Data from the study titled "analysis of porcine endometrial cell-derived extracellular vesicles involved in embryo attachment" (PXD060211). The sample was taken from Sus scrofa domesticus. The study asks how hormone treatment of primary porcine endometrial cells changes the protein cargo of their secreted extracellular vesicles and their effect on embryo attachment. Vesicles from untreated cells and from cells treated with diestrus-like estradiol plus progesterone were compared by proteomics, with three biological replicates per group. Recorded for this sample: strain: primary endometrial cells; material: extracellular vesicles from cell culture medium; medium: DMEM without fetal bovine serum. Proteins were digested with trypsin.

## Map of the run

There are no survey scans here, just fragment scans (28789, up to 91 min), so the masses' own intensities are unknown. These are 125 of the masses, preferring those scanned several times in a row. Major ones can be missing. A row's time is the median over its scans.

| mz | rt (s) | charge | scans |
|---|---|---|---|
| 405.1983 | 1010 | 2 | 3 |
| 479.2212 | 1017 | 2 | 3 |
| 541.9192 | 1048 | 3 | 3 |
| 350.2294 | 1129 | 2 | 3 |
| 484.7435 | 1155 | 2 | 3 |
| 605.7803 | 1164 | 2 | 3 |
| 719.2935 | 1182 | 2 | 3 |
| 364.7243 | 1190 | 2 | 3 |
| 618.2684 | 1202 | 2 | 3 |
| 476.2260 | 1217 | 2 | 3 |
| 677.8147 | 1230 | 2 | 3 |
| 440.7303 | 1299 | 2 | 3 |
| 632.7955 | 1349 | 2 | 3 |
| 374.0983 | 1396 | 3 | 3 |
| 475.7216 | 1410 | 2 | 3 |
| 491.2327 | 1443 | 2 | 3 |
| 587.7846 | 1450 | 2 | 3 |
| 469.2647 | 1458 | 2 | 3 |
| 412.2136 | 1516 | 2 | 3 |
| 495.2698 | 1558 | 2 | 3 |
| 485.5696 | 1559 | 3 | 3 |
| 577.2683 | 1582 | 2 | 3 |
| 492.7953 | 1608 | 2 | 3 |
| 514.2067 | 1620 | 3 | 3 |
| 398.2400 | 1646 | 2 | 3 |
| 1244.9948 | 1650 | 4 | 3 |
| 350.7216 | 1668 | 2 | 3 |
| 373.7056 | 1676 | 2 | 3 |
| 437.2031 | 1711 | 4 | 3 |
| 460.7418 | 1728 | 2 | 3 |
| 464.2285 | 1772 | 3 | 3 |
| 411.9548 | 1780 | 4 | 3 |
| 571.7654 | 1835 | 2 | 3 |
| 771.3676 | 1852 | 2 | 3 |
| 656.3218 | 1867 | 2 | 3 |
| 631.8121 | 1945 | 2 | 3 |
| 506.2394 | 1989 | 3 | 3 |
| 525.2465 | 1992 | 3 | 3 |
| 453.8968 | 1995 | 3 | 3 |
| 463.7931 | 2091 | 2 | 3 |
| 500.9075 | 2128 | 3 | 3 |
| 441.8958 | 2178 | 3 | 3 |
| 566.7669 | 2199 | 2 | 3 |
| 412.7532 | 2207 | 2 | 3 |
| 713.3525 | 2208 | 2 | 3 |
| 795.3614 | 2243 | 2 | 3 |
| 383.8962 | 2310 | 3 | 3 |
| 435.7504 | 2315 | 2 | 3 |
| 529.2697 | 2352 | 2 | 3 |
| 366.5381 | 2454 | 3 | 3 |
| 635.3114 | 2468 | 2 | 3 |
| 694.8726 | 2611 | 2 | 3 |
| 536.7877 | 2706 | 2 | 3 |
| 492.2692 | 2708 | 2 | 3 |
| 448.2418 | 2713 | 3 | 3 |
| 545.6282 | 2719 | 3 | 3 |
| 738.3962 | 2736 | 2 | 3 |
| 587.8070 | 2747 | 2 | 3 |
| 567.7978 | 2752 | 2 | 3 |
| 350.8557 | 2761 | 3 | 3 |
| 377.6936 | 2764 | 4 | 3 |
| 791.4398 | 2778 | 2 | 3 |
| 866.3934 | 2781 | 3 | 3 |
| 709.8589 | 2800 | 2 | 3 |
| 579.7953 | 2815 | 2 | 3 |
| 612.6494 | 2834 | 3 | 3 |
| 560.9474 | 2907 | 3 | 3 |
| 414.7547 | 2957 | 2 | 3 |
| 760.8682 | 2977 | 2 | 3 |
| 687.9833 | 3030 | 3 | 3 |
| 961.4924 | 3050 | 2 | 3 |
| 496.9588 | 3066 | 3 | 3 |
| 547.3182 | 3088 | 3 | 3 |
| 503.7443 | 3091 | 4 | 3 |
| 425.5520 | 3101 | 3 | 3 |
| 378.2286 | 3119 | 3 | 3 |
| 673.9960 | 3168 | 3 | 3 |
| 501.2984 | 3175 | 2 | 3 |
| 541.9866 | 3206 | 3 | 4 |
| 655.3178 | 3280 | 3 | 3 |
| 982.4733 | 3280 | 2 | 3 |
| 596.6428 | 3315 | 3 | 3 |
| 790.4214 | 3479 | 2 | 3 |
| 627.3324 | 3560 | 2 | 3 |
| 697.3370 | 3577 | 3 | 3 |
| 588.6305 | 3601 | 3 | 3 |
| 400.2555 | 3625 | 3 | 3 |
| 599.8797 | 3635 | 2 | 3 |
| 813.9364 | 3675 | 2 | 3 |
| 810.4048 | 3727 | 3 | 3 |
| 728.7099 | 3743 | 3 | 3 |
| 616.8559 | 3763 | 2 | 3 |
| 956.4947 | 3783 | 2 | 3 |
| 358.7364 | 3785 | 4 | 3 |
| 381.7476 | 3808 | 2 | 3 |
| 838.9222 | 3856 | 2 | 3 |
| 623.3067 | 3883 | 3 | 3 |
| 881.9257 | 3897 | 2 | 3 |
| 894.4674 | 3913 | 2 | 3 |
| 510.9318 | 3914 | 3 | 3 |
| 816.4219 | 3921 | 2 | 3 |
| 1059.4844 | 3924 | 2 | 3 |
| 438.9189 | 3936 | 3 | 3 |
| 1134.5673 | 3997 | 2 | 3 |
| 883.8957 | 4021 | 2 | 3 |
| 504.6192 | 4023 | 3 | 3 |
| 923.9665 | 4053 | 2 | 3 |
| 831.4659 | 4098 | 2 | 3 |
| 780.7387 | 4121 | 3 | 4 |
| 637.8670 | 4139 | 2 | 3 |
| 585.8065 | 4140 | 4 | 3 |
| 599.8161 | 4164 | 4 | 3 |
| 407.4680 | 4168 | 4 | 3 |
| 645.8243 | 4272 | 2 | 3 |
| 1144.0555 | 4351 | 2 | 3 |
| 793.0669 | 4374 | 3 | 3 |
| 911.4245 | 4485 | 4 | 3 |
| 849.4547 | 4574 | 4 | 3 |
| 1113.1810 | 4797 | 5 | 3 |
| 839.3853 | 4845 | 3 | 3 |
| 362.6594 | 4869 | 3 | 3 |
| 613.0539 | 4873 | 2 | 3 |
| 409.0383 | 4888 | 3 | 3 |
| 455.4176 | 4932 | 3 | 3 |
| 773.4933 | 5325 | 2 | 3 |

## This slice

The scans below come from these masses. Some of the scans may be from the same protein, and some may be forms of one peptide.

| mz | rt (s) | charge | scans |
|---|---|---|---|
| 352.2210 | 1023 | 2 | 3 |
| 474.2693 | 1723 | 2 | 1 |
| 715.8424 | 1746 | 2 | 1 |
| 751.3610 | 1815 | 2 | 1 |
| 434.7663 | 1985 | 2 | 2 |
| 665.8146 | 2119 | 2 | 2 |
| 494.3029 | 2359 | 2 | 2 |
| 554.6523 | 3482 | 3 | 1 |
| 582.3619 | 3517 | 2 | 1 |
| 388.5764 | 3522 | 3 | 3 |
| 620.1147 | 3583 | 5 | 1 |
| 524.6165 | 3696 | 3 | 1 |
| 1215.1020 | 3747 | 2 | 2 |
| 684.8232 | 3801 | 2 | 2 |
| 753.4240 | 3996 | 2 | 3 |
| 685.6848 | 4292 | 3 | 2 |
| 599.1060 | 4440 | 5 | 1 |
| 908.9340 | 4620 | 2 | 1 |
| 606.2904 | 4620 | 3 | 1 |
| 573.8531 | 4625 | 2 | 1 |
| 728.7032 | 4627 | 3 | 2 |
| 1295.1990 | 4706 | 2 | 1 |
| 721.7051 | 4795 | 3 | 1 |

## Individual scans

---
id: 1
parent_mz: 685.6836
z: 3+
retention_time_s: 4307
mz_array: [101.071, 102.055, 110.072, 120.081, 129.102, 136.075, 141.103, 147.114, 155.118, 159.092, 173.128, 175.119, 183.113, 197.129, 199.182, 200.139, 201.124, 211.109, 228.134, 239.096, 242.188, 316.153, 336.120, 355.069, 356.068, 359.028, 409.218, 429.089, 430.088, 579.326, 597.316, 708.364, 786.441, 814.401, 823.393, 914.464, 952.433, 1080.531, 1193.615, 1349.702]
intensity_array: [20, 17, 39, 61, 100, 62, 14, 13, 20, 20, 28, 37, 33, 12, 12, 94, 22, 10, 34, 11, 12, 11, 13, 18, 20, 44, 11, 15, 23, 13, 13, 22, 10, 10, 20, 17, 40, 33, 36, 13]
Assigned peaks:
y1+ +R 175.119
y3+ +AY 409.218
y5+ +GI 579.326
y6+ +E 708.364
y7+ +D 823.393
y8+ +E 952.433
y9+ +K 1080.531
y10+ +L 1193.615
y10++ 597.316
y12+ +GV 1349.702
y14++ +DY 814.401
y16++ +SL 914.464
b2+ +NL 228.134
b2-NH3+ 211.109
a2+ 200.139
internal LS-CO 173.128
internal LS-H2O 183.113
internal LS 201.124
internal LK 242.188
internal SLD 316.153
internal DYG 336.120
imm(E) 102.055
imm(Y) 136.075
ID: NLSLDYGVLKEDEGIAYR
P(correct): 99%
Other possibilities: none in contention
Source protein: Peroxiredoxin-2 (PRDX2, P52552)

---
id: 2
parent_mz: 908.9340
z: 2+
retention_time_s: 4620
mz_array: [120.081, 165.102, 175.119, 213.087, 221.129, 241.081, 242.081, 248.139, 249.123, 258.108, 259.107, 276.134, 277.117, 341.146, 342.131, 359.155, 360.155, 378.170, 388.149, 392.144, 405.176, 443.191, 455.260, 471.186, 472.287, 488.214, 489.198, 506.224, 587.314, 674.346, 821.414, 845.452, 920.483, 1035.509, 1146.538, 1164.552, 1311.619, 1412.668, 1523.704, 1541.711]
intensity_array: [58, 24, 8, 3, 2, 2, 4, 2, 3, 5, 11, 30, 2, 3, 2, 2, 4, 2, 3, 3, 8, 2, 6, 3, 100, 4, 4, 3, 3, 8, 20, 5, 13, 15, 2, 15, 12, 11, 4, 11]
Assigned peaks:
y1+ +R 175.119
y4+ +PSL 472.287
y5+ +D 587.314
y6+ +S 674.346
y7+ +F 821.414
y8+ +V 920.483
y9+ +D 1035.509
y10+ +E 1164.552
y11+ +F 1311.619
y12+ +T 1412.668
y13+ +E 1541.711
b2+ +FQ 276.134
b3+ +E 405.176
b4+ +T 506.224
y4-NH3+ 455.260
y10-H2O+ 1146.538
y13-H2O+ 1523.704
b2-NH3+ 259.107
b3-NH3+ 388.149
b4-H2O+ 488.214
b4-NH3+ 489.198
a2+ 248.139
internal DP 213.087
internal TF-CO 221.129
internal TF 249.123
internal QE 258.108
internal FE 277.117
internal QET-H2O 341.146
internal QET 359.155
internal FED 392.144
imm(F) 120.081
ID: FQETFEDVFSDPSLR
P(correct): 90%
Other possibilities: none in contention
Source protein: Tartrate-resistant acid phosphatase type 5 (ACP5, P09889)

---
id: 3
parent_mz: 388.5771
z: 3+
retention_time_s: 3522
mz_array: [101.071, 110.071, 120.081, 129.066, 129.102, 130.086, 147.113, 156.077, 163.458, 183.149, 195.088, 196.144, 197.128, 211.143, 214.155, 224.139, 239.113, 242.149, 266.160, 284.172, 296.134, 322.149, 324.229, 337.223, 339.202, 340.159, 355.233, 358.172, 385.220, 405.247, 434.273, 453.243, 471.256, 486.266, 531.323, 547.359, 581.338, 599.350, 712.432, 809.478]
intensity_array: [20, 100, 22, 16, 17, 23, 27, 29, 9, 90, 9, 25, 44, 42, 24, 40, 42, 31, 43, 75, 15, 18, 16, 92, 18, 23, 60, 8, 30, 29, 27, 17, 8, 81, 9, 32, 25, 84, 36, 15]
Assigned peaks:
y1+ +K 147.113
y2+ +H 284.172
y3+ +T 385.220
y4+ +T 486.266
y5+ +L 599.350
y6+ +L 712.432
y7+ +P 809.478
y7++ 405.247
b2+ +QL 242.149
b3+ +L 355.233
y1-H2O+ 129.102
y1-NH3+ 130.086
y2-H2O+ 266.160
y5-H2O+ 581.338
b2-H2O+ 224.139
b3-H2O+ 337.223
b4-H2O+ 434.273
b5-H2O+ 547.359
a1+ 101.071
a2+ 214.155
internal LP-CO 183.149
internal LP 211.143
internal TH 239.113
internal TTH-H2O 322.149
internal LLP 324.229
internal TTH 340.159
internal LTTH 453.243
imm(H) 110.071
ID: QLLPLLTTHK
P(correct): 99%
Other possibilities: none in contention
Source protein: Tartrate-resistant acid phosphatase type 5 (ACP5, P09889)

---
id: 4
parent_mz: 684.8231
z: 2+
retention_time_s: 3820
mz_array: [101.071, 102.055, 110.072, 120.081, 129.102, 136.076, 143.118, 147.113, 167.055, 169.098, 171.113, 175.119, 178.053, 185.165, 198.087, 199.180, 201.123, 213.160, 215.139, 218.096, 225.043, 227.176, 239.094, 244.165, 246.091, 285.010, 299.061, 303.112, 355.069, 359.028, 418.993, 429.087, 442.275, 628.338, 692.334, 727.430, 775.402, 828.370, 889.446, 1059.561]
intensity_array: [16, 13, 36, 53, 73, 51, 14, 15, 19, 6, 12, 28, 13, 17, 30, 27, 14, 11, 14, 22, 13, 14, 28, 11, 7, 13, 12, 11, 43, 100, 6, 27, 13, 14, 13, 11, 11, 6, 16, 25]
Assigned peaks:
y1+ +R 175.119
y6+ 692.334
b2+ +AC[+71.0371] 246.091
b3+ +G 303.112
y4-CH4SO+ 442.275
y6-CH4SO+ 628.338
y8-CH4SO+ 889.446
y10-CH4SO+ 1059.561
a2+ 218.096
imm(F) 120.081
ID: AC[+71.0371]GLNFADLM[+15.9949]AR
P(correct): 90%
Other possibilities: none in contention
Source protein: Synaptic vesicle membrane protein VAT-1 homolog (VAT1, A0A8D0YLH0)

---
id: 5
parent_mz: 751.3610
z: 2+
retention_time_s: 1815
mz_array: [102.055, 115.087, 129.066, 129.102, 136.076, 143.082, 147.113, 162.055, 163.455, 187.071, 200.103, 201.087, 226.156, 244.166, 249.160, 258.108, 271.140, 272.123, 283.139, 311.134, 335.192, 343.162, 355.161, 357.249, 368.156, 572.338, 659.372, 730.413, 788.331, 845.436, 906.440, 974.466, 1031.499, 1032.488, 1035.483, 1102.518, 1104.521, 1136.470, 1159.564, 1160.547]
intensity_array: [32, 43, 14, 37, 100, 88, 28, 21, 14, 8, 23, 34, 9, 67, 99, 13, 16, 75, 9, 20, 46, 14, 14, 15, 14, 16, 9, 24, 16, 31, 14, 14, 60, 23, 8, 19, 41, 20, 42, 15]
Assigned peaks:
y1+ +K 147.113
y2+ +P 244.166
y3+ +L 357.249
y5+ +SQ 572.338
y6+ +S 659.372
y7+ +A 730.413
y8+ +D 845.436
y9+ +E 974.466
y10+ +G 1031.499
y12+ +GA 1159.564
b2+ +AA 143.082
b3+ +E 272.123
b4+ +A 343.162
y1-H2O+ 129.102
y2-H2O+ 226.156
a2+ 115.087
internal AG 129.066
internal GE 187.071
internal AGA 200.103
internal AE 201.087
internal EAG 258.108
imm(E) 102.055
ID: AAEAGAGEDASSQLPK
P(correct): 99%
Other possibilities: none in contention
Source protein: Synaptic vesicle membrane protein VAT-1 homolog (VAT1, A0A8D0YLH0)

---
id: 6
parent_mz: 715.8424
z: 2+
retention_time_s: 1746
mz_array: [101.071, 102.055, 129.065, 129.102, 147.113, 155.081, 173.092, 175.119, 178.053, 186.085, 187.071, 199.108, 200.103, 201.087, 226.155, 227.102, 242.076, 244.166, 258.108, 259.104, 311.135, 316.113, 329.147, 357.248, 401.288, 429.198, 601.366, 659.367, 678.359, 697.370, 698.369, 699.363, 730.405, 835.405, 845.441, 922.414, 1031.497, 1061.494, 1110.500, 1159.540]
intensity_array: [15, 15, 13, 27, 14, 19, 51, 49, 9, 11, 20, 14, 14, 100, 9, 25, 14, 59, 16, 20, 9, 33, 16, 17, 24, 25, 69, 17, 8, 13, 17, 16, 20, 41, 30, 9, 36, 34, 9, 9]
Relative to scan 5, this peptide measures about 71.04 Da lighter. The peaks in common include that scan's y1+, y2+, y3+, y6+, y7+, y8+, y10+ and y12+. Shifted by that mass: scan 5's b3+ to 201.087 (b2+ here).
Assigned peaks:
y1+ +K 147.113
y2+ +P 244.166
y3+ +L 357.248
y6+ +SSQ 659.367
y7+ +A 730.405
y8+ +D 845.441
y10+ +GE 1031.497
y12+ +GA 1159.540
b2+ +AE 201.087
b4+ +AG 329.147
y1-H2O+ 129.102
y2-H2O+ 226.155
b4-H2O+ 311.135
a2+ 173.092
internal GAG 186.085
internal AGA 200.103
internal EAG 258.108
internal EDA 316.113
imm(Q) 101.071
imm(E) 102.055
ID: AEAGAGEDASSQLPK
P(correct): 99%
Other possibilities: none in contention
Source protein: Synaptic vesicle membrane protein VAT-1 homolog (VAT1, A0A8D0YLH0)

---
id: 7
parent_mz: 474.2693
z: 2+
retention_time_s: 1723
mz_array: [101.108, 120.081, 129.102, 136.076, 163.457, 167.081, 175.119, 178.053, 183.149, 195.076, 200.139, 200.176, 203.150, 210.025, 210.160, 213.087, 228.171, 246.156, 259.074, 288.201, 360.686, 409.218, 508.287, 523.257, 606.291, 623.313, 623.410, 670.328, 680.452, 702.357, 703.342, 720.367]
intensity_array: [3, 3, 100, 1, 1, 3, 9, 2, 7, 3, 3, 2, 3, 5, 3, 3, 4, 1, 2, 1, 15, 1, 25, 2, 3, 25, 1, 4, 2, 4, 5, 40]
Assigned peaks:
y1+ +R 175.119
y2+ +L 288.201
y4+ +GY 508.287
y5+ +N[Deamidated] 623.313
y6+ +P 720.367
y6++ 360.686
b2+ +KV 228.171
y5-NH3+ 606.291
y6-NH3+ 703.342
b2-H2O+ 210.160
a1+ 101.108
a2+ 200.176
internal PN[Deamidated] 213.087
imm(Y) 136.076
ID: KVPN[Deamidated]GYLR
P(correct): 99%
Other possibilities: none in contention
Source protein: Tartrate-resistant acid phosphatase type 5 (ACP5, P09889)

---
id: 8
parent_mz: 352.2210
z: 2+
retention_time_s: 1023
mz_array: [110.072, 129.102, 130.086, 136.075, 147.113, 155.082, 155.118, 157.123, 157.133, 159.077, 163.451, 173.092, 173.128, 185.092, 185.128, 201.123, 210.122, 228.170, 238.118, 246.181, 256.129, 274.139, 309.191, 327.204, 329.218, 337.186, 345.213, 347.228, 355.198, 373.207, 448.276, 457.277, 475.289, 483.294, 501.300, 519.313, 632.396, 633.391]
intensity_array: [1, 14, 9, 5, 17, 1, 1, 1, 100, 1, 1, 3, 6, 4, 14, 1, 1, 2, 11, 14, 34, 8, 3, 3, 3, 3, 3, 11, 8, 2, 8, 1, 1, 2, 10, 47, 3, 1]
Assigned peaks:
y1+ +K 147.113
y2+ +V 246.181
y3+ +T 347.228
y4+ +T 448.276
y5+ +A 519.313
y6+ +I 632.396
b2+ +AI 185.128
y1-H2O+ 129.102
y1-NH3+ 130.086
y3-H2O+ 329.218
y5-H2O+ 501.300
a2+ 157.133
a3+ 228.170
internal AT-H2O 155.082
internal AT 173.092
internal TV-CO 173.128
internal TV 201.123
internal ATT-H2O 256.129
internal ATT 274.139
internal ATTV 373.207
ID: AIATTVK
P(correct): 99%
Other possibilities: none in contention
Source protein: Tartrate-resistant acid phosphatase type 5 (ACP5, P09889)

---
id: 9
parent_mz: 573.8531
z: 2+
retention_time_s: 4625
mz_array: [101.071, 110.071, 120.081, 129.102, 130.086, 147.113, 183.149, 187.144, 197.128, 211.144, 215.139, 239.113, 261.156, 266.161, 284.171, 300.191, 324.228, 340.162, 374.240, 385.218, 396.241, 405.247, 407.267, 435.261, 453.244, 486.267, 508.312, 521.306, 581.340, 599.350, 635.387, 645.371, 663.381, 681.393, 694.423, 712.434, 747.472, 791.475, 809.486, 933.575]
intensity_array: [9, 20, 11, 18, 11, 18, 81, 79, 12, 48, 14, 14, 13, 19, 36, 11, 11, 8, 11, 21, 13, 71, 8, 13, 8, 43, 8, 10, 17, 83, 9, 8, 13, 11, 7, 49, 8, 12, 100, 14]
Against scan 3, the neutral mass is about 17.02 Da lighter. Recurring here: scan 3's y1+, y2+, y3+, y4+, y5+, y6+, y7+ and y7++.
Assigned peaks:
y1+ +K 147.113
y2+ +H 284.171
y3+ +T 385.218
y4+ +T 486.267
y5+ +L 599.350
y6+ +L 712.434
y7+ +P 809.486
y7++ 405.247
b4+ 435.261
y1-H2O+ 129.102
y1-NH3+ 130.086
y2-H2O+ 266.161
y5-H2O+ 581.340
y6-H2O+ 694.423
y7-H2O+ 791.475
y7-H2O++ 396.241
a2+ 197.128
a4+ 407.267
internal LP-CO 183.149
internal LT-CO 187.144
internal LP 211.144
internal LT 215.139
internal TH 239.113
internal LLP 324.228
internal TTH 340.162
internal LTTH 453.244
internal PLLTTH 663.381
imm(Q) 101.071
imm(H) 110.071
ID: [Gln->pyro-Glu]-QLLPLLTTHK
P(correct): 90%
Other possibilities: none in contention
Source protein: Tartrate-resistant acid phosphatase type 5 (ACP5, P09889)

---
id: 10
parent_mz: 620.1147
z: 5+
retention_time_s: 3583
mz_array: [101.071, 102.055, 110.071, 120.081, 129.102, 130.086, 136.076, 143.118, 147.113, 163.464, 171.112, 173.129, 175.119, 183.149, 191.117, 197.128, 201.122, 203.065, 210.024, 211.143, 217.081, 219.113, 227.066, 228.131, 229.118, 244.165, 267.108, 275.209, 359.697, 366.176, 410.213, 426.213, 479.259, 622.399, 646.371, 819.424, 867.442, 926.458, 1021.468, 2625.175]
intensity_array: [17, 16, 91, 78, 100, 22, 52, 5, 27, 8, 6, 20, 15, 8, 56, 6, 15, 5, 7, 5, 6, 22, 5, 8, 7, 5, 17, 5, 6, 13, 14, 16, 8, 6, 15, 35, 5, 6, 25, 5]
Assigned peaks:
y1+ +K 147.113
y2+ +K 275.209
y5+ +EEI 646.371
b2+ +HE 267.108
b3+ +V 366.176
b4+ +L 479.259
b7++ +KEN[Deamidated] 426.213
b15++ 867.442
y1-H2O+ 129.102
y1-NH3+ 130.086
b6-H2O++ 359.697
imm(E) 102.055
imm(H) 110.071
imm(Y) 136.076
ID: HEVLKEN[Deamidated]GVTHPIDYHTTDYVEEIKK with an M+1 precursor
P(correct): 90%
Other possibilities: none in contention
Source protein: Synaptic vesicle membrane protein VAT-1 homolog (VAT1, A0A8D0YLH0)

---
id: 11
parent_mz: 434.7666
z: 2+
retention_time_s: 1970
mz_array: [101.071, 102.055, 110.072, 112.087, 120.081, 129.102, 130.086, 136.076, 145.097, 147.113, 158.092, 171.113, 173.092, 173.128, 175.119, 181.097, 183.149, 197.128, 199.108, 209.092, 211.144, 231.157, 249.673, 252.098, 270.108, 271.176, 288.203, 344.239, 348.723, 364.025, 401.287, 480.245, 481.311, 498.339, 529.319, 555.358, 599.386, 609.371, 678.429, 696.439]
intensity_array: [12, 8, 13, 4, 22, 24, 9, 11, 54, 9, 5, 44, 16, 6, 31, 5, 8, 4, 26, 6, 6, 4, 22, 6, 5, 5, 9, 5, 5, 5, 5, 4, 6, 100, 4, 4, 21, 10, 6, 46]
Assigned peaks:
y1+ +R 175.119
y2+ +L 288.203
y3+ +I 401.287
y4+ +P 498.339
y4++ 249.673
y5+ +T 599.386
y6+ +P 696.439
y6++ 348.723
b2+ +TA 173.092
y1-NH3+ 158.092
y2-NH3+ 271.176
y4-NH3+ 481.311
y6-H2O+ 678.429
a2+ 145.097
internal PT-CO 171.113
internal PT-H2O 181.097
internal PI-CO 183.149
internal PT 199.108
internal PI 211.144
imm(R-NH3) 112.087
ID: TAPTPILR
P(correct): 99%
Other possibilities: none in contention
Source protein: Tartrate-resistant acid phosphatase type 5 (ACP5, P09889)

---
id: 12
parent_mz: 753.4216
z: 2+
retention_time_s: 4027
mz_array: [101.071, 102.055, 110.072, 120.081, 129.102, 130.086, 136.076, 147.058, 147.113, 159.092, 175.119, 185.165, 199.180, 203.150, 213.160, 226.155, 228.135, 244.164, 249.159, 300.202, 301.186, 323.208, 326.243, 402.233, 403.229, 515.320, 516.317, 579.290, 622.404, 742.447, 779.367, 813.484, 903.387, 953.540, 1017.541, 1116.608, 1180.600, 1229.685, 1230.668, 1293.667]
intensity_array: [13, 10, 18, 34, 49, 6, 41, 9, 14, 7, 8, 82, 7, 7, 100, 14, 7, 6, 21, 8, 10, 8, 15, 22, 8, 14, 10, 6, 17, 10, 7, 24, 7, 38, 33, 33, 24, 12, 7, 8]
Assigned peaks:
y1+ +K 147.113
y2+ +P 244.164
y3+ +G 301.186
y4+ +T 402.233
y5+ +L 515.320
y7+ +NL 742.447
y8+ +A 813.484
y10+ +GM[Oxidation] 1017.541
y11+ +Y 1180.600
y12+ +I 1293.667
b2+ +VI 213.160
b3+ +I 326.243
y1-H2O+ 129.102
y1-NH3+ 130.086
y2-H2O+ 226.155
y10-CH4SO+ 953.540
y11-CH4SO+ 1116.608
y12-CH4SO+ 1229.685
a2+ 185.165
internal NL 228.135
imm(Y) 136.076
ID: VIIYGM[Oxidation]ANLLTGPK
P(correct): 99%
Other possibilities: none in contention
Source protein: Synaptic vesicle membrane protein VAT-1 homolog (VAT1, A0A8D0YLH0)

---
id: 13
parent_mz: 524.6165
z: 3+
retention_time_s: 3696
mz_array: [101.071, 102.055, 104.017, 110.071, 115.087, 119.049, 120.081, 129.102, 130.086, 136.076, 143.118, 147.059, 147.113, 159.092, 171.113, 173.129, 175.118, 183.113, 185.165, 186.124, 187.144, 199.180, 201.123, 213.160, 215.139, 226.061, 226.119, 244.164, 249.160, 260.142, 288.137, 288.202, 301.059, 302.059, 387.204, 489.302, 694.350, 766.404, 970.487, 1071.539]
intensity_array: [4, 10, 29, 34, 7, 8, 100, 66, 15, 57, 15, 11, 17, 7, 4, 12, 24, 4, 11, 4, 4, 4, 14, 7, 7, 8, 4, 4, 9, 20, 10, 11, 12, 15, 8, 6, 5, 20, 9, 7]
Assigned peaks:
y1+ +K 147.113
y4+ +DKV 489.302
y7+ +GGY 766.404
y9+ +GF 970.487
y10+ +T 1071.539
b2+ +C[+71.0371]L 288.137
b3+ +V 387.204
y1-H2O+ 129.102
y1-NH3+ 130.086
a1+ 147.059
a2+ 260.142
internal LV-CO 185.165
internal LT-CO 187.144
internal LV 213.160
internal LT 215.139
imm(F) 120.081
imm(Y) 136.076
ID: C[+71.0371]LVLTGFGGYDKVK with an M+1 precursor
P(correct): 90%
Other possibilities: none in contention
Source protein: Synaptic vesicle membrane protein VAT-1 homolog (VAT1, A0A8D0YLH0)

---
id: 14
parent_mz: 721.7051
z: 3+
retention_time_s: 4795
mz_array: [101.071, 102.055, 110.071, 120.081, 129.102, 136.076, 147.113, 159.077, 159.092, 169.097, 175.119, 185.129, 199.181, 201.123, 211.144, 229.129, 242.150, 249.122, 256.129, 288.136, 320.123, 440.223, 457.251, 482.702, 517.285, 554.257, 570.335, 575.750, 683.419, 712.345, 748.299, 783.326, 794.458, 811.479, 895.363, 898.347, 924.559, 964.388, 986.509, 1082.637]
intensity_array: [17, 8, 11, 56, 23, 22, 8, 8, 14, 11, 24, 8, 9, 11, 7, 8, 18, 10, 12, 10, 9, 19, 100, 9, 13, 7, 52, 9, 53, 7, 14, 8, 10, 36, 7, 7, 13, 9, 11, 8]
Assigned peaks:
y1+ +R 175.119
y4+ +PAN 457.251
y4++ 229.129
y5+ +L 570.335
y6+ +L 683.419
y7+ +Q 811.479
y8+ +L 924.559
y10+ +SA 1082.637
b2+ +TW[Dioxidation] 320.123
b5+ +WNQ 748.299
b6+ +F 895.363
y4-NH3+ 440.223
y7-NH3+ 794.458
b7-H2O+ 964.388
internal SA 159.077
internal PA 169.097
internal AL 185.129
internal LP 211.144
internal LQ 242.150
imm(Q) 101.071
imm(F) 120.081
imm(W) 159.092
ID: TW[Dioxidation]WNQFSVSALQLLPANR
P(correct): 60%
Other possibilities: TWW[Dioxidation]NQFSVSALQLLPANR (confidence 30%)
The doubt is over which residue is modified.
Source protein: Synaptic vesicle membrane protein VAT-1 homolog (VAT1, A0A8D0YLH0)

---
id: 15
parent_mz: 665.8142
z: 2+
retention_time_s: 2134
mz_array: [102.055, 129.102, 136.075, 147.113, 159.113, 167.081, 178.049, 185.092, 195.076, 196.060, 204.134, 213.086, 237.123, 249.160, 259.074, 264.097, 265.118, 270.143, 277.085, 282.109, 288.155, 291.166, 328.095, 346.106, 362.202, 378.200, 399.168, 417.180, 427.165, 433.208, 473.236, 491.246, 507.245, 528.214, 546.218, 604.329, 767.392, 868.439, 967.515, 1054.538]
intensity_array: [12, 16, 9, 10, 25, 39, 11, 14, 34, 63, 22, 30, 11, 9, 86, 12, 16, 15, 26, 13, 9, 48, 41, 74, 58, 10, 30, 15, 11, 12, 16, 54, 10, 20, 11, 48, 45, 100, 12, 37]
Assigned peaks:
y1+ +K 147.113
y2+ +G 204.134
y3+ +S 291.166
y4+ +A 362.202
y5+ +E 491.246
y6+ +I 604.329
y7+ +Y 767.392
y8+ +T 868.439
y9+ +V 967.515
y10+ +S 1054.538
b2+ +EM[Oxidation] 277.085
y1-H2O+ 129.102
y5-H2O+ 473.236
b2-CH4SO+ 213.086
b2-H2O+ 259.074
b3-H2O+ 346.106
b5-H2O+ 546.218
a1+ 102.055
internal TY-CO 237.123
internal TY 265.118
internal SVT-H2O 270.143
internal SVT 288.155
internal TYI 378.200
internal TYIE 507.245
imm(Y) 136.075
ID: EM[Oxidation]SVTYIEASGK
P(correct): 99%
Other possibilities: none in contention
Source protein: Tartrate-resistant acid phosphatase type 5 (ACP5, P09889)

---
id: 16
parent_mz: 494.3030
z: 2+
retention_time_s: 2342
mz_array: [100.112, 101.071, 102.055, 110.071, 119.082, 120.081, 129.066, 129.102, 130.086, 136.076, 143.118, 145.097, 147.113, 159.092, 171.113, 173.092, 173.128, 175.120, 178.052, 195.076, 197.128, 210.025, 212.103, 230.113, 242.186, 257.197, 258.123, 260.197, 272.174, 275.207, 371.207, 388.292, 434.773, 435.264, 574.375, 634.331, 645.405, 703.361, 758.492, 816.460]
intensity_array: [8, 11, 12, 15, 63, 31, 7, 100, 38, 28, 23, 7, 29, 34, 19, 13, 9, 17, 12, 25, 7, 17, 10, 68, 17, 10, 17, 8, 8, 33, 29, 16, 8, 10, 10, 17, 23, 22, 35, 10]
Assigned peaks:
y1+ +K 147.113
y2+ +K 275.207
y3+ +I 388.292
y4+ +W 574.375
y5+ +A 645.405
y6+ +L 758.492
b2+ +TQ 230.113
y1-H2O+ 129.102
y1-NH3+ 130.086
y2-H2O+ 257.197
y7-NH3++ 435.264
b2-H2O+ 212.103
internal LAW 371.207
imm(Q) 101.071
imm(W) 159.092
ID: TQLAWIKK
P(correct): 99%
Other possibilities: none in contention
Source protein: Tartrate-resistant acid phosphatase type 5 (ACP5, P09889)

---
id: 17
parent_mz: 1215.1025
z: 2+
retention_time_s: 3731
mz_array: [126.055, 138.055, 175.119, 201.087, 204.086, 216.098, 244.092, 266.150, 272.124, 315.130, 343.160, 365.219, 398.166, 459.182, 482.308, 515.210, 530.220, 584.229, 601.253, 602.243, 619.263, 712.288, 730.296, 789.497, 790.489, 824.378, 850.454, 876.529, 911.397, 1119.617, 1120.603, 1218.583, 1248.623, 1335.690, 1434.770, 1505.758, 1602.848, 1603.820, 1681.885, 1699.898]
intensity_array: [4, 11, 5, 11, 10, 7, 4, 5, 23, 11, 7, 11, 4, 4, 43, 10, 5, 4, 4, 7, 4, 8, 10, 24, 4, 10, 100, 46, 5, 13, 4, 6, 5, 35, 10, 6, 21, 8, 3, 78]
Assigned peaks:
y1+ +R 175.119
y4+ +PPL 482.308
y7+ +PPL 789.497
y8+ +S 876.529
y11+ +GAD 1119.617
y13+ +SE 1335.690
y14+ +V 1434.770
y16+ +PA 1602.848
y17+ +P 1699.898
y17++ 850.454
b2+ +AE 201.087
b3+ +A 272.124
b4+ +A 343.160
b6+ +GD 515.210
b7+ +S 602.243
b8+ +Q 730.296
y17-H2O+ 1681.885
b7-H2O+ 584.229
b8-H2O+ 712.288
internal SQ 216.098
internal AGD 244.092
internal PPA 266.150
internal AAGD 315.130
internal PPAV 365.219
ID: AEAAGDSQPPAVSEGADSPPLPPLR
P(correct): 99%
Other possibilities: none in contention
Source protein: Synaptic vesicle membrane protein VAT-1 homolog (VAT1, A0A8D0YLH0)

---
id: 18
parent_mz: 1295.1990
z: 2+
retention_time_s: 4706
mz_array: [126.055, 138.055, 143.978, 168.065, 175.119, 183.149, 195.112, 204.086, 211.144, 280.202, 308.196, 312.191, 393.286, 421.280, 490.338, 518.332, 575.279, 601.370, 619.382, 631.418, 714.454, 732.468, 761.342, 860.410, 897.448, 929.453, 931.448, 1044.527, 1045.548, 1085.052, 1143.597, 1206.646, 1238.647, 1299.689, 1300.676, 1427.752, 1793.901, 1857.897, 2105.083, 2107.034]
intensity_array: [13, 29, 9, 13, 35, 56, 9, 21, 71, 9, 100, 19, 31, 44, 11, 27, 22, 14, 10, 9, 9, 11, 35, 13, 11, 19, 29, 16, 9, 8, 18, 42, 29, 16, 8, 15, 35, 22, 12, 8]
Assigned peaks:
y1+ +R 175.119
y5+ 575.279
y7+ +GE 761.342
y8+ +V 860.410
y9+ +A 931.448
y10+ +I 1044.527
y11+ +V 1143.597
y13+ +GV 1299.689
y15+ +GA 1427.752
y19+ 1857.897
y19++ 929.453
y22++ +PIT 1085.052
y25++ +PPL 1238.647
b2+ +LP 211.144
b3+ +P 308.196
b4+ +L 421.280
b5+ +P 518.332
b6+ +I 631.418
b7+ +T 732.468
y19-CH4SO+ 1793.901
y19-CH4SO++ 897.448
y22-CH4SO+ 2105.083
y25-CH4SO++ 1206.646
b7-H2O+ 714.454
a2+ 183.149
a3+ 280.202
a4+ 393.286
a5+ 490.338
internal PP 195.112
internal PIT 312.191
internal PPLPIT 619.382
ID: LPPLPITPGM[Oxidation]EGAGVVIAVGEGVEDR
P(correct): 75%
Other possibilities: LPPLPITP[Oxidation]GMEGAGVVIAVGEGVEDR (confidence 15%)
The doubt is over which residue is modified.
Source protein: Synaptic vesicle membrane protein VAT-1 homolog (VAT1, A0A8D0YLH0)

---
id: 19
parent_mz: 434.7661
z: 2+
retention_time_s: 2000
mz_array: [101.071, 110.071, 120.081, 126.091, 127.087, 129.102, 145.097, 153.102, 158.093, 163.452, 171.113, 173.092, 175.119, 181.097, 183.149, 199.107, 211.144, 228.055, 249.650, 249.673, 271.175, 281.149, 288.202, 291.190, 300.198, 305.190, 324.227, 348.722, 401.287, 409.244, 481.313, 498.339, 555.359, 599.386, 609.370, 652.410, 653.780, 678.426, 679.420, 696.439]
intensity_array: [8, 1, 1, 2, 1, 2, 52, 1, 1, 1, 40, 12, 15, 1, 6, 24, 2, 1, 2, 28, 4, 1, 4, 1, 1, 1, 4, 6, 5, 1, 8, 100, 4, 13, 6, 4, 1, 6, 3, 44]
Same precursor as scan 11. Shared peaks include that scan's y1+, y2+, y3+, y4+, y4++, y5+, y6+ and y6++.
Assigned peaks:
y1+ +R 175.119
y2+ +L 288.202
y3+ +I 401.287
y4+ +P 498.339
y4++ 249.673
y5+ +T 599.386
y5++ 300.198
y6+ +P 696.439
y6++ 348.722
b2+ +TA 173.092
y1-NH3+ 158.093
y2-NH3+ 271.175
y4-NH3+ 481.313
y5-H2O++ 291.190
y6-H2O+ 678.426
a2+ 145.097
internal PT-CO 171.113
internal PT-H2O 181.097
internal PI-CO 183.149
internal PT 199.107
internal PI 211.144
internal PIL 324.227
internal PTPI 409.244
ID: TAPTPILR
P(correct): 99%
Other possibilities: none in contention
Source protein: Tartrate-resistant acid phosphatase type 5 (ACP5, P09889)

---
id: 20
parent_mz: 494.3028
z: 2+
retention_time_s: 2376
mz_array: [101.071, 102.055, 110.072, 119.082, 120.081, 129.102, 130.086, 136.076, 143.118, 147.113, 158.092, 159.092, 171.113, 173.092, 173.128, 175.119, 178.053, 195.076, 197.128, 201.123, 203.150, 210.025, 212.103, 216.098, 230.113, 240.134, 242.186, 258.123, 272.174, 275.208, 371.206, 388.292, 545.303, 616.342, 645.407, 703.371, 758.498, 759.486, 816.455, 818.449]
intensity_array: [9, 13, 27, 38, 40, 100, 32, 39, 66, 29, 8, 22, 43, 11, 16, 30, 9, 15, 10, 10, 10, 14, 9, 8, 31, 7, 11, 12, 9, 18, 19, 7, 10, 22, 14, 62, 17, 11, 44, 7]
Same precursor as scan 16. Recurring here: that scan's b2+, y1+, y2+, y3+, y5+ and y6+.
Assigned peaks:
y1+ +K 147.113
y2+ +K 275.208
y3+ +I 388.292
y5+ +AW 645.407
y6+ +L 758.498
b2+ +TQ 230.113
y1-H2O+ 129.102
y1-NH3+ 130.086
b2-H2O+ 212.103
imm(Q) 101.071
imm(W) 159.092
ID: TQLAWIKK
P(correct): 99%
Other possibilities: none in contention
Source protein: Tartrate-resistant acid phosphatase type 5 (ACP5, P09889)
Likely co-fragmented peptide: AVLSAEQLR/2 at m/z 493.78, with b2+ 171.113, y1+ 175.119, y4+ 545.303, y5+ 616.342, y6+ 703.371, y7+ 816.455

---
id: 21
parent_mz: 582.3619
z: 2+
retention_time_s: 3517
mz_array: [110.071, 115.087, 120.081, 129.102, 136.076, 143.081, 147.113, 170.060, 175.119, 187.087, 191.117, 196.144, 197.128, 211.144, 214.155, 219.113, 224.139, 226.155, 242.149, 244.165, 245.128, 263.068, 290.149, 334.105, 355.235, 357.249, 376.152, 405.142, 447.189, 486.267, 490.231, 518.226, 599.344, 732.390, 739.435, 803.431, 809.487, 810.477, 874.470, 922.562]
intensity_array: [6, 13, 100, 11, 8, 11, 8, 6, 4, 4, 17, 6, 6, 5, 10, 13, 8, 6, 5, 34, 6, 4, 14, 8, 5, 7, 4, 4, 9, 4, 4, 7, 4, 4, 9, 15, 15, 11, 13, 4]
The same neutral mass as scan 3, in a different charge state and at about the same time. Recurring here: scan 3's b2+, b3+, y1+, y4+, y5+ and y7+.
Assigned peaks:
y1+ +K 147.113
y4+ +TTH 486.267
y5+ +L 599.344
y7+ +PL 809.487
y8+ +L 922.562
b2+ +QL 242.149
b3+ +L 355.235
y1-H2O+ 129.102
b2-H2O+ 224.139
a2+ 214.155
imm(H) 110.071
ID: QLLPLLTTHK
P(correct): 99%
Other possibilities: none in contention
Source protein: Tartrate-resistant acid phosphatase type 5 (ACP5, P09889)
Likely co-fragmented peptide: AAFAADM[Oxidation]ILPK/2 at m/z 582.31, with b2+ 143.081, y2+ 244.165, b3+ 290.149, y3+ 357.249, y6+ 732.390, y7+ 803.431, y8+ 874.470

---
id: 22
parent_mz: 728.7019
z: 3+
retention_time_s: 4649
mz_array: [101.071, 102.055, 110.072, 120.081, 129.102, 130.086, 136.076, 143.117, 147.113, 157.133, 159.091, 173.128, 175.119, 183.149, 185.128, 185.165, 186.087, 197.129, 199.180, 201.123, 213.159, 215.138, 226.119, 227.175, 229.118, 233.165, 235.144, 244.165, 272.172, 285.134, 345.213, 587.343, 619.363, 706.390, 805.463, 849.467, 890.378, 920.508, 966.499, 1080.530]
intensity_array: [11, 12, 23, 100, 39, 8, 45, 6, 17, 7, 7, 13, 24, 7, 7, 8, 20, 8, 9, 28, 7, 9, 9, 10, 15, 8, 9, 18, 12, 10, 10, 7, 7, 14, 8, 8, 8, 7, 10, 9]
Assigned peaks:
y1+ +K 147.113
y2+ +P 244.165
y3+ +T 345.213
y5+ +EI 587.343
y7+ +YV 849.467
y8+ +A 920.508
b2+ +FH 285.134
b8+ 890.378
y1-H2O+ 129.102
y1-NH3+ 130.086
internal SL-CO 173.128
internal IT-H2O 197.129
internal SL 201.123
internal IT 215.138
internal VE 229.118
imm(E) 102.055
imm(H) 110.072
imm(F) 120.081
imm(Y) 136.076
ID: FHFGAENSLGGFAYVEITPK
P(correct): 90%
Other possibilities: none in contention
Source protein: Tartrate-resistant acid phosphatase type 5 (ACP5, P09889)

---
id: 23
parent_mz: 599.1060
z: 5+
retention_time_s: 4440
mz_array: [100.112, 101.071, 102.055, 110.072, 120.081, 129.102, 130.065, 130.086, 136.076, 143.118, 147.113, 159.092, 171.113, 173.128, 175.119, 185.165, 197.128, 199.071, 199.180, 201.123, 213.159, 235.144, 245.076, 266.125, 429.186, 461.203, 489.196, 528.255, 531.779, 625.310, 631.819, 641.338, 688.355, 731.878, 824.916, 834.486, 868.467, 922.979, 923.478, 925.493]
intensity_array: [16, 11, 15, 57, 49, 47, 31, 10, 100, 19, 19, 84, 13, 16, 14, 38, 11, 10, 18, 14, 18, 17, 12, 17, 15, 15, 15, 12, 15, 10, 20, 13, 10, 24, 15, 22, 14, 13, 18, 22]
Assigned peaks:
y1+ +K 147.113
y7+ 868.467
y8+ +G 925.493
y9++ +H 531.779
y11++ +AE 631.819
y12++ +I 688.355
y13++ +S 731.878
y14++ +W 824.916
y16++ +PV 922.979
b2+ +ED 245.076
y1-H2O+ 129.102
y1-NH3+ 130.086
b4-H2O+ 489.196
a1+ 102.055
internal VA-CO 143.118
internal VA 171.113
internal SI-CO 173.128
internal VL-CO 185.165
internal PV 197.128
internal SI 201.123
internal VL 213.159
internal AGH 266.125
internal AGHY 429.186
imm(H) 110.072
imm(Y) 136.076
imm(W) 159.092
y16++ isotope 923.478
ID: EDYVLVAGHYPVWSIAEHGPTHC[+71.0371]LVK
P(correct): 90%
Other possibilities: none in contention
Source protein: Tartrate-resistant acid phosphatase type 5 (ACP5, P09889)

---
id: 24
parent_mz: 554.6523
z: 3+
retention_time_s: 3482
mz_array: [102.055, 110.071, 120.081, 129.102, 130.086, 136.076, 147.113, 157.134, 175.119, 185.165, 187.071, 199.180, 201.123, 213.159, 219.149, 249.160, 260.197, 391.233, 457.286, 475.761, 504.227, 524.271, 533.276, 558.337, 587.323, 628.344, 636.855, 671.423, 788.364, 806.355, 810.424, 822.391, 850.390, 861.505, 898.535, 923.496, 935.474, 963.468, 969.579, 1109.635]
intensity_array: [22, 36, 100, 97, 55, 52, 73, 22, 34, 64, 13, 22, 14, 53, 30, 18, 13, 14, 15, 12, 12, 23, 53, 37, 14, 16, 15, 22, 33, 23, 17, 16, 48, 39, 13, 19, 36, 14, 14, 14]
Relative to scan 12, this peptide measures about 156.11 Da heavier. Recurring here: that scan's b2+. Moved by the same mass: scan 12's y3+ to 457.286 (y4+ here), y4+ to 558.337 (y5+ here), y5+ to 671.423 (y6+ here), y7+ to 898.535 (y8+ here), y8+ to 969.579 (y9+ here).
Assigned peaks:
y1+ +R 175.119
y4+ +GPK 457.286
y5+ +T 558.337
y6+ +L 671.423
y8+ +NL 898.535
y9+ +A 969.579
y11++ +GM[Oxidation] 587.323
b2+ +VI 213.159
y11-CH4SO+ 1109.635
a2+ 185.165
imm(Y) 136.076
ID: VIIYGM[Oxidation]ANLLTGPKR
P(correct): 99%
Other possibilities: none in contention
Source protein: Synaptic vesicle membrane protein VAT-1 homolog (VAT1, A0A8D0YLH0)

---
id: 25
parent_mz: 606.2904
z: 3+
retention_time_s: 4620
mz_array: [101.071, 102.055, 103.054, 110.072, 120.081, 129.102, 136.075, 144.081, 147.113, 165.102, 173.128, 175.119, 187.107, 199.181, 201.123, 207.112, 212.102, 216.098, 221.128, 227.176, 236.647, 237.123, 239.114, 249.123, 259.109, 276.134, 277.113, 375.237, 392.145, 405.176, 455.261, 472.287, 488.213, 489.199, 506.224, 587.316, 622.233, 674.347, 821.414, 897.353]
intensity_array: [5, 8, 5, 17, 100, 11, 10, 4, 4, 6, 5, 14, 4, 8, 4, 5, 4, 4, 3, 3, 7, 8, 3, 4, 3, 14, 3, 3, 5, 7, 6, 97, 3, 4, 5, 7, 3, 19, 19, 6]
The same neutral mass as scan 2, in a different charge state and at about the same time. Shared peaks include scan 2's b2+, b3+, b4+, y1+, y4+, y5+, y6+ and y7+.
Assigned peaks:
y1+ +R 175.119
y3+ +SL 375.237
y4+ +P 472.287
y4++ 236.647
y5+ +D 587.316
y6+ +S 674.347
y7+ +F 821.414
b2+ +FQ 276.134
b3+ +E 405.176
b4+ +T 506.224
b7+ +FED 897.353
y4-NH3+ 455.261
b2-NH3+ 259.109
b4-H2O+ 488.213
b4-NH3+ 489.199
internal SL-CO 173.128
internal SL 201.123
internal TF-CO 221.128
internal TF 249.123
internal FED 392.145
imm(Q) 101.071
imm(E) 102.055
imm(F) 120.081
ID: FQETFEDVFSDPSLR
P(correct): 90%
Other possibilities: none in contention
Source protein: Tartrate-resistant acid phosphatase type 5 (ACP5, P09889)

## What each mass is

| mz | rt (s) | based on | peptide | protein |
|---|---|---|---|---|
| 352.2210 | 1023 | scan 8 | AIATTVK | ACP5 |
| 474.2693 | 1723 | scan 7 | KVPN[Deamidated]GYLR | ACP5 |
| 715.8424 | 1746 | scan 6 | AEAGAGEDASSQLPK | VAT1 |
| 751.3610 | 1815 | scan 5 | AAEAGAGEDASSQLPK | VAT1 |
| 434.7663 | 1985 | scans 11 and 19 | TAPTPILR | ACP5 |
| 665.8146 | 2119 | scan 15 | EM[Oxidation]SVTYIEASGK | ACP5 |
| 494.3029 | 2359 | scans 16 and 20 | TQLAWIKK | ACP5 |
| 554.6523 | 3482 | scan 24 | VIIYGM[Oxidation]ANLLTGPKR | VAT1 |
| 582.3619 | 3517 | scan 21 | QLLPLLTTHK | ACP5 |
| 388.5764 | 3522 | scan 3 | QLLPLLTTHK | ACP5 |
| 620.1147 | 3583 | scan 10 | HEVLKEN[Deamidated]GVTHPIDYHTTDYVEEIKK with an M+1 precursor | VAT1 |
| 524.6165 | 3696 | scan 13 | C[+71.0371]LVLTGFGGYDKVK with an M+1 precursor | VAT1 |
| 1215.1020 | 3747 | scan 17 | AEAAGDSQPPAVSEGADSPPLPPLR | VAT1 |
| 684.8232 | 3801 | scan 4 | AC[+71.0371]GLNFADLM[+15.9949]AR | VAT1 |
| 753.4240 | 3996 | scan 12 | VIIYGM[Oxidation]ANLLTGPK | VAT1 |
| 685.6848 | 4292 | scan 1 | NLSLDYGVLKEDEGIAYR | PRDX2 |
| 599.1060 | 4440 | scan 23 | EDYVLVAGHYPVWSIAEHGPTHC[+71.0371]LVK | ACP5 |
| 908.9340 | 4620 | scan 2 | FQETFEDVFSDPSLR | ACP5 |
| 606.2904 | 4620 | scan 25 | FQETFEDVFSDPSLR | ACP5 |
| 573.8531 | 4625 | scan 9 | [Gln->pyro-Glu]-QLLPLLTTHK | ACP5 |
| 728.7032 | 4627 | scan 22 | FHFGAENSLGGFAYVEITPK | ACP5 |
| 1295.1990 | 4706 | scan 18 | LPPLPITPGM[Oxidation]EGAGVVIAVGEGVEDR (site uncertain) | VAT1 |
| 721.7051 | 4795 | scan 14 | TW[Dioxidation]WNQFSVSALQLLPANR (site uncertain) | VAT1 |

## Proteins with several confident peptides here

- Scans 2, 3, 7, 8, 9, 11, 15, 16, 19, 20, 21, 22, 23 and 25: 9 peptides of Tartrate-resistant acid phosphatase type 5 (ACP5, P09889). These scans cover residues 28-35, 61-67, 94-108, 191-198, 205-240 and 281-320 of its 340 residues.
- Scans 4, 5, 6, 10, 12, 13, 14, 17, 18 and 24: 10 peptides of Synaptic vesicle membrane protein VAT-1 homolog (VAT1, A0A8D0YLH0). These scans cover residues 16-70, 92-103, 110-135, 233-258, 289-303 and 311-328 of its 400 residues.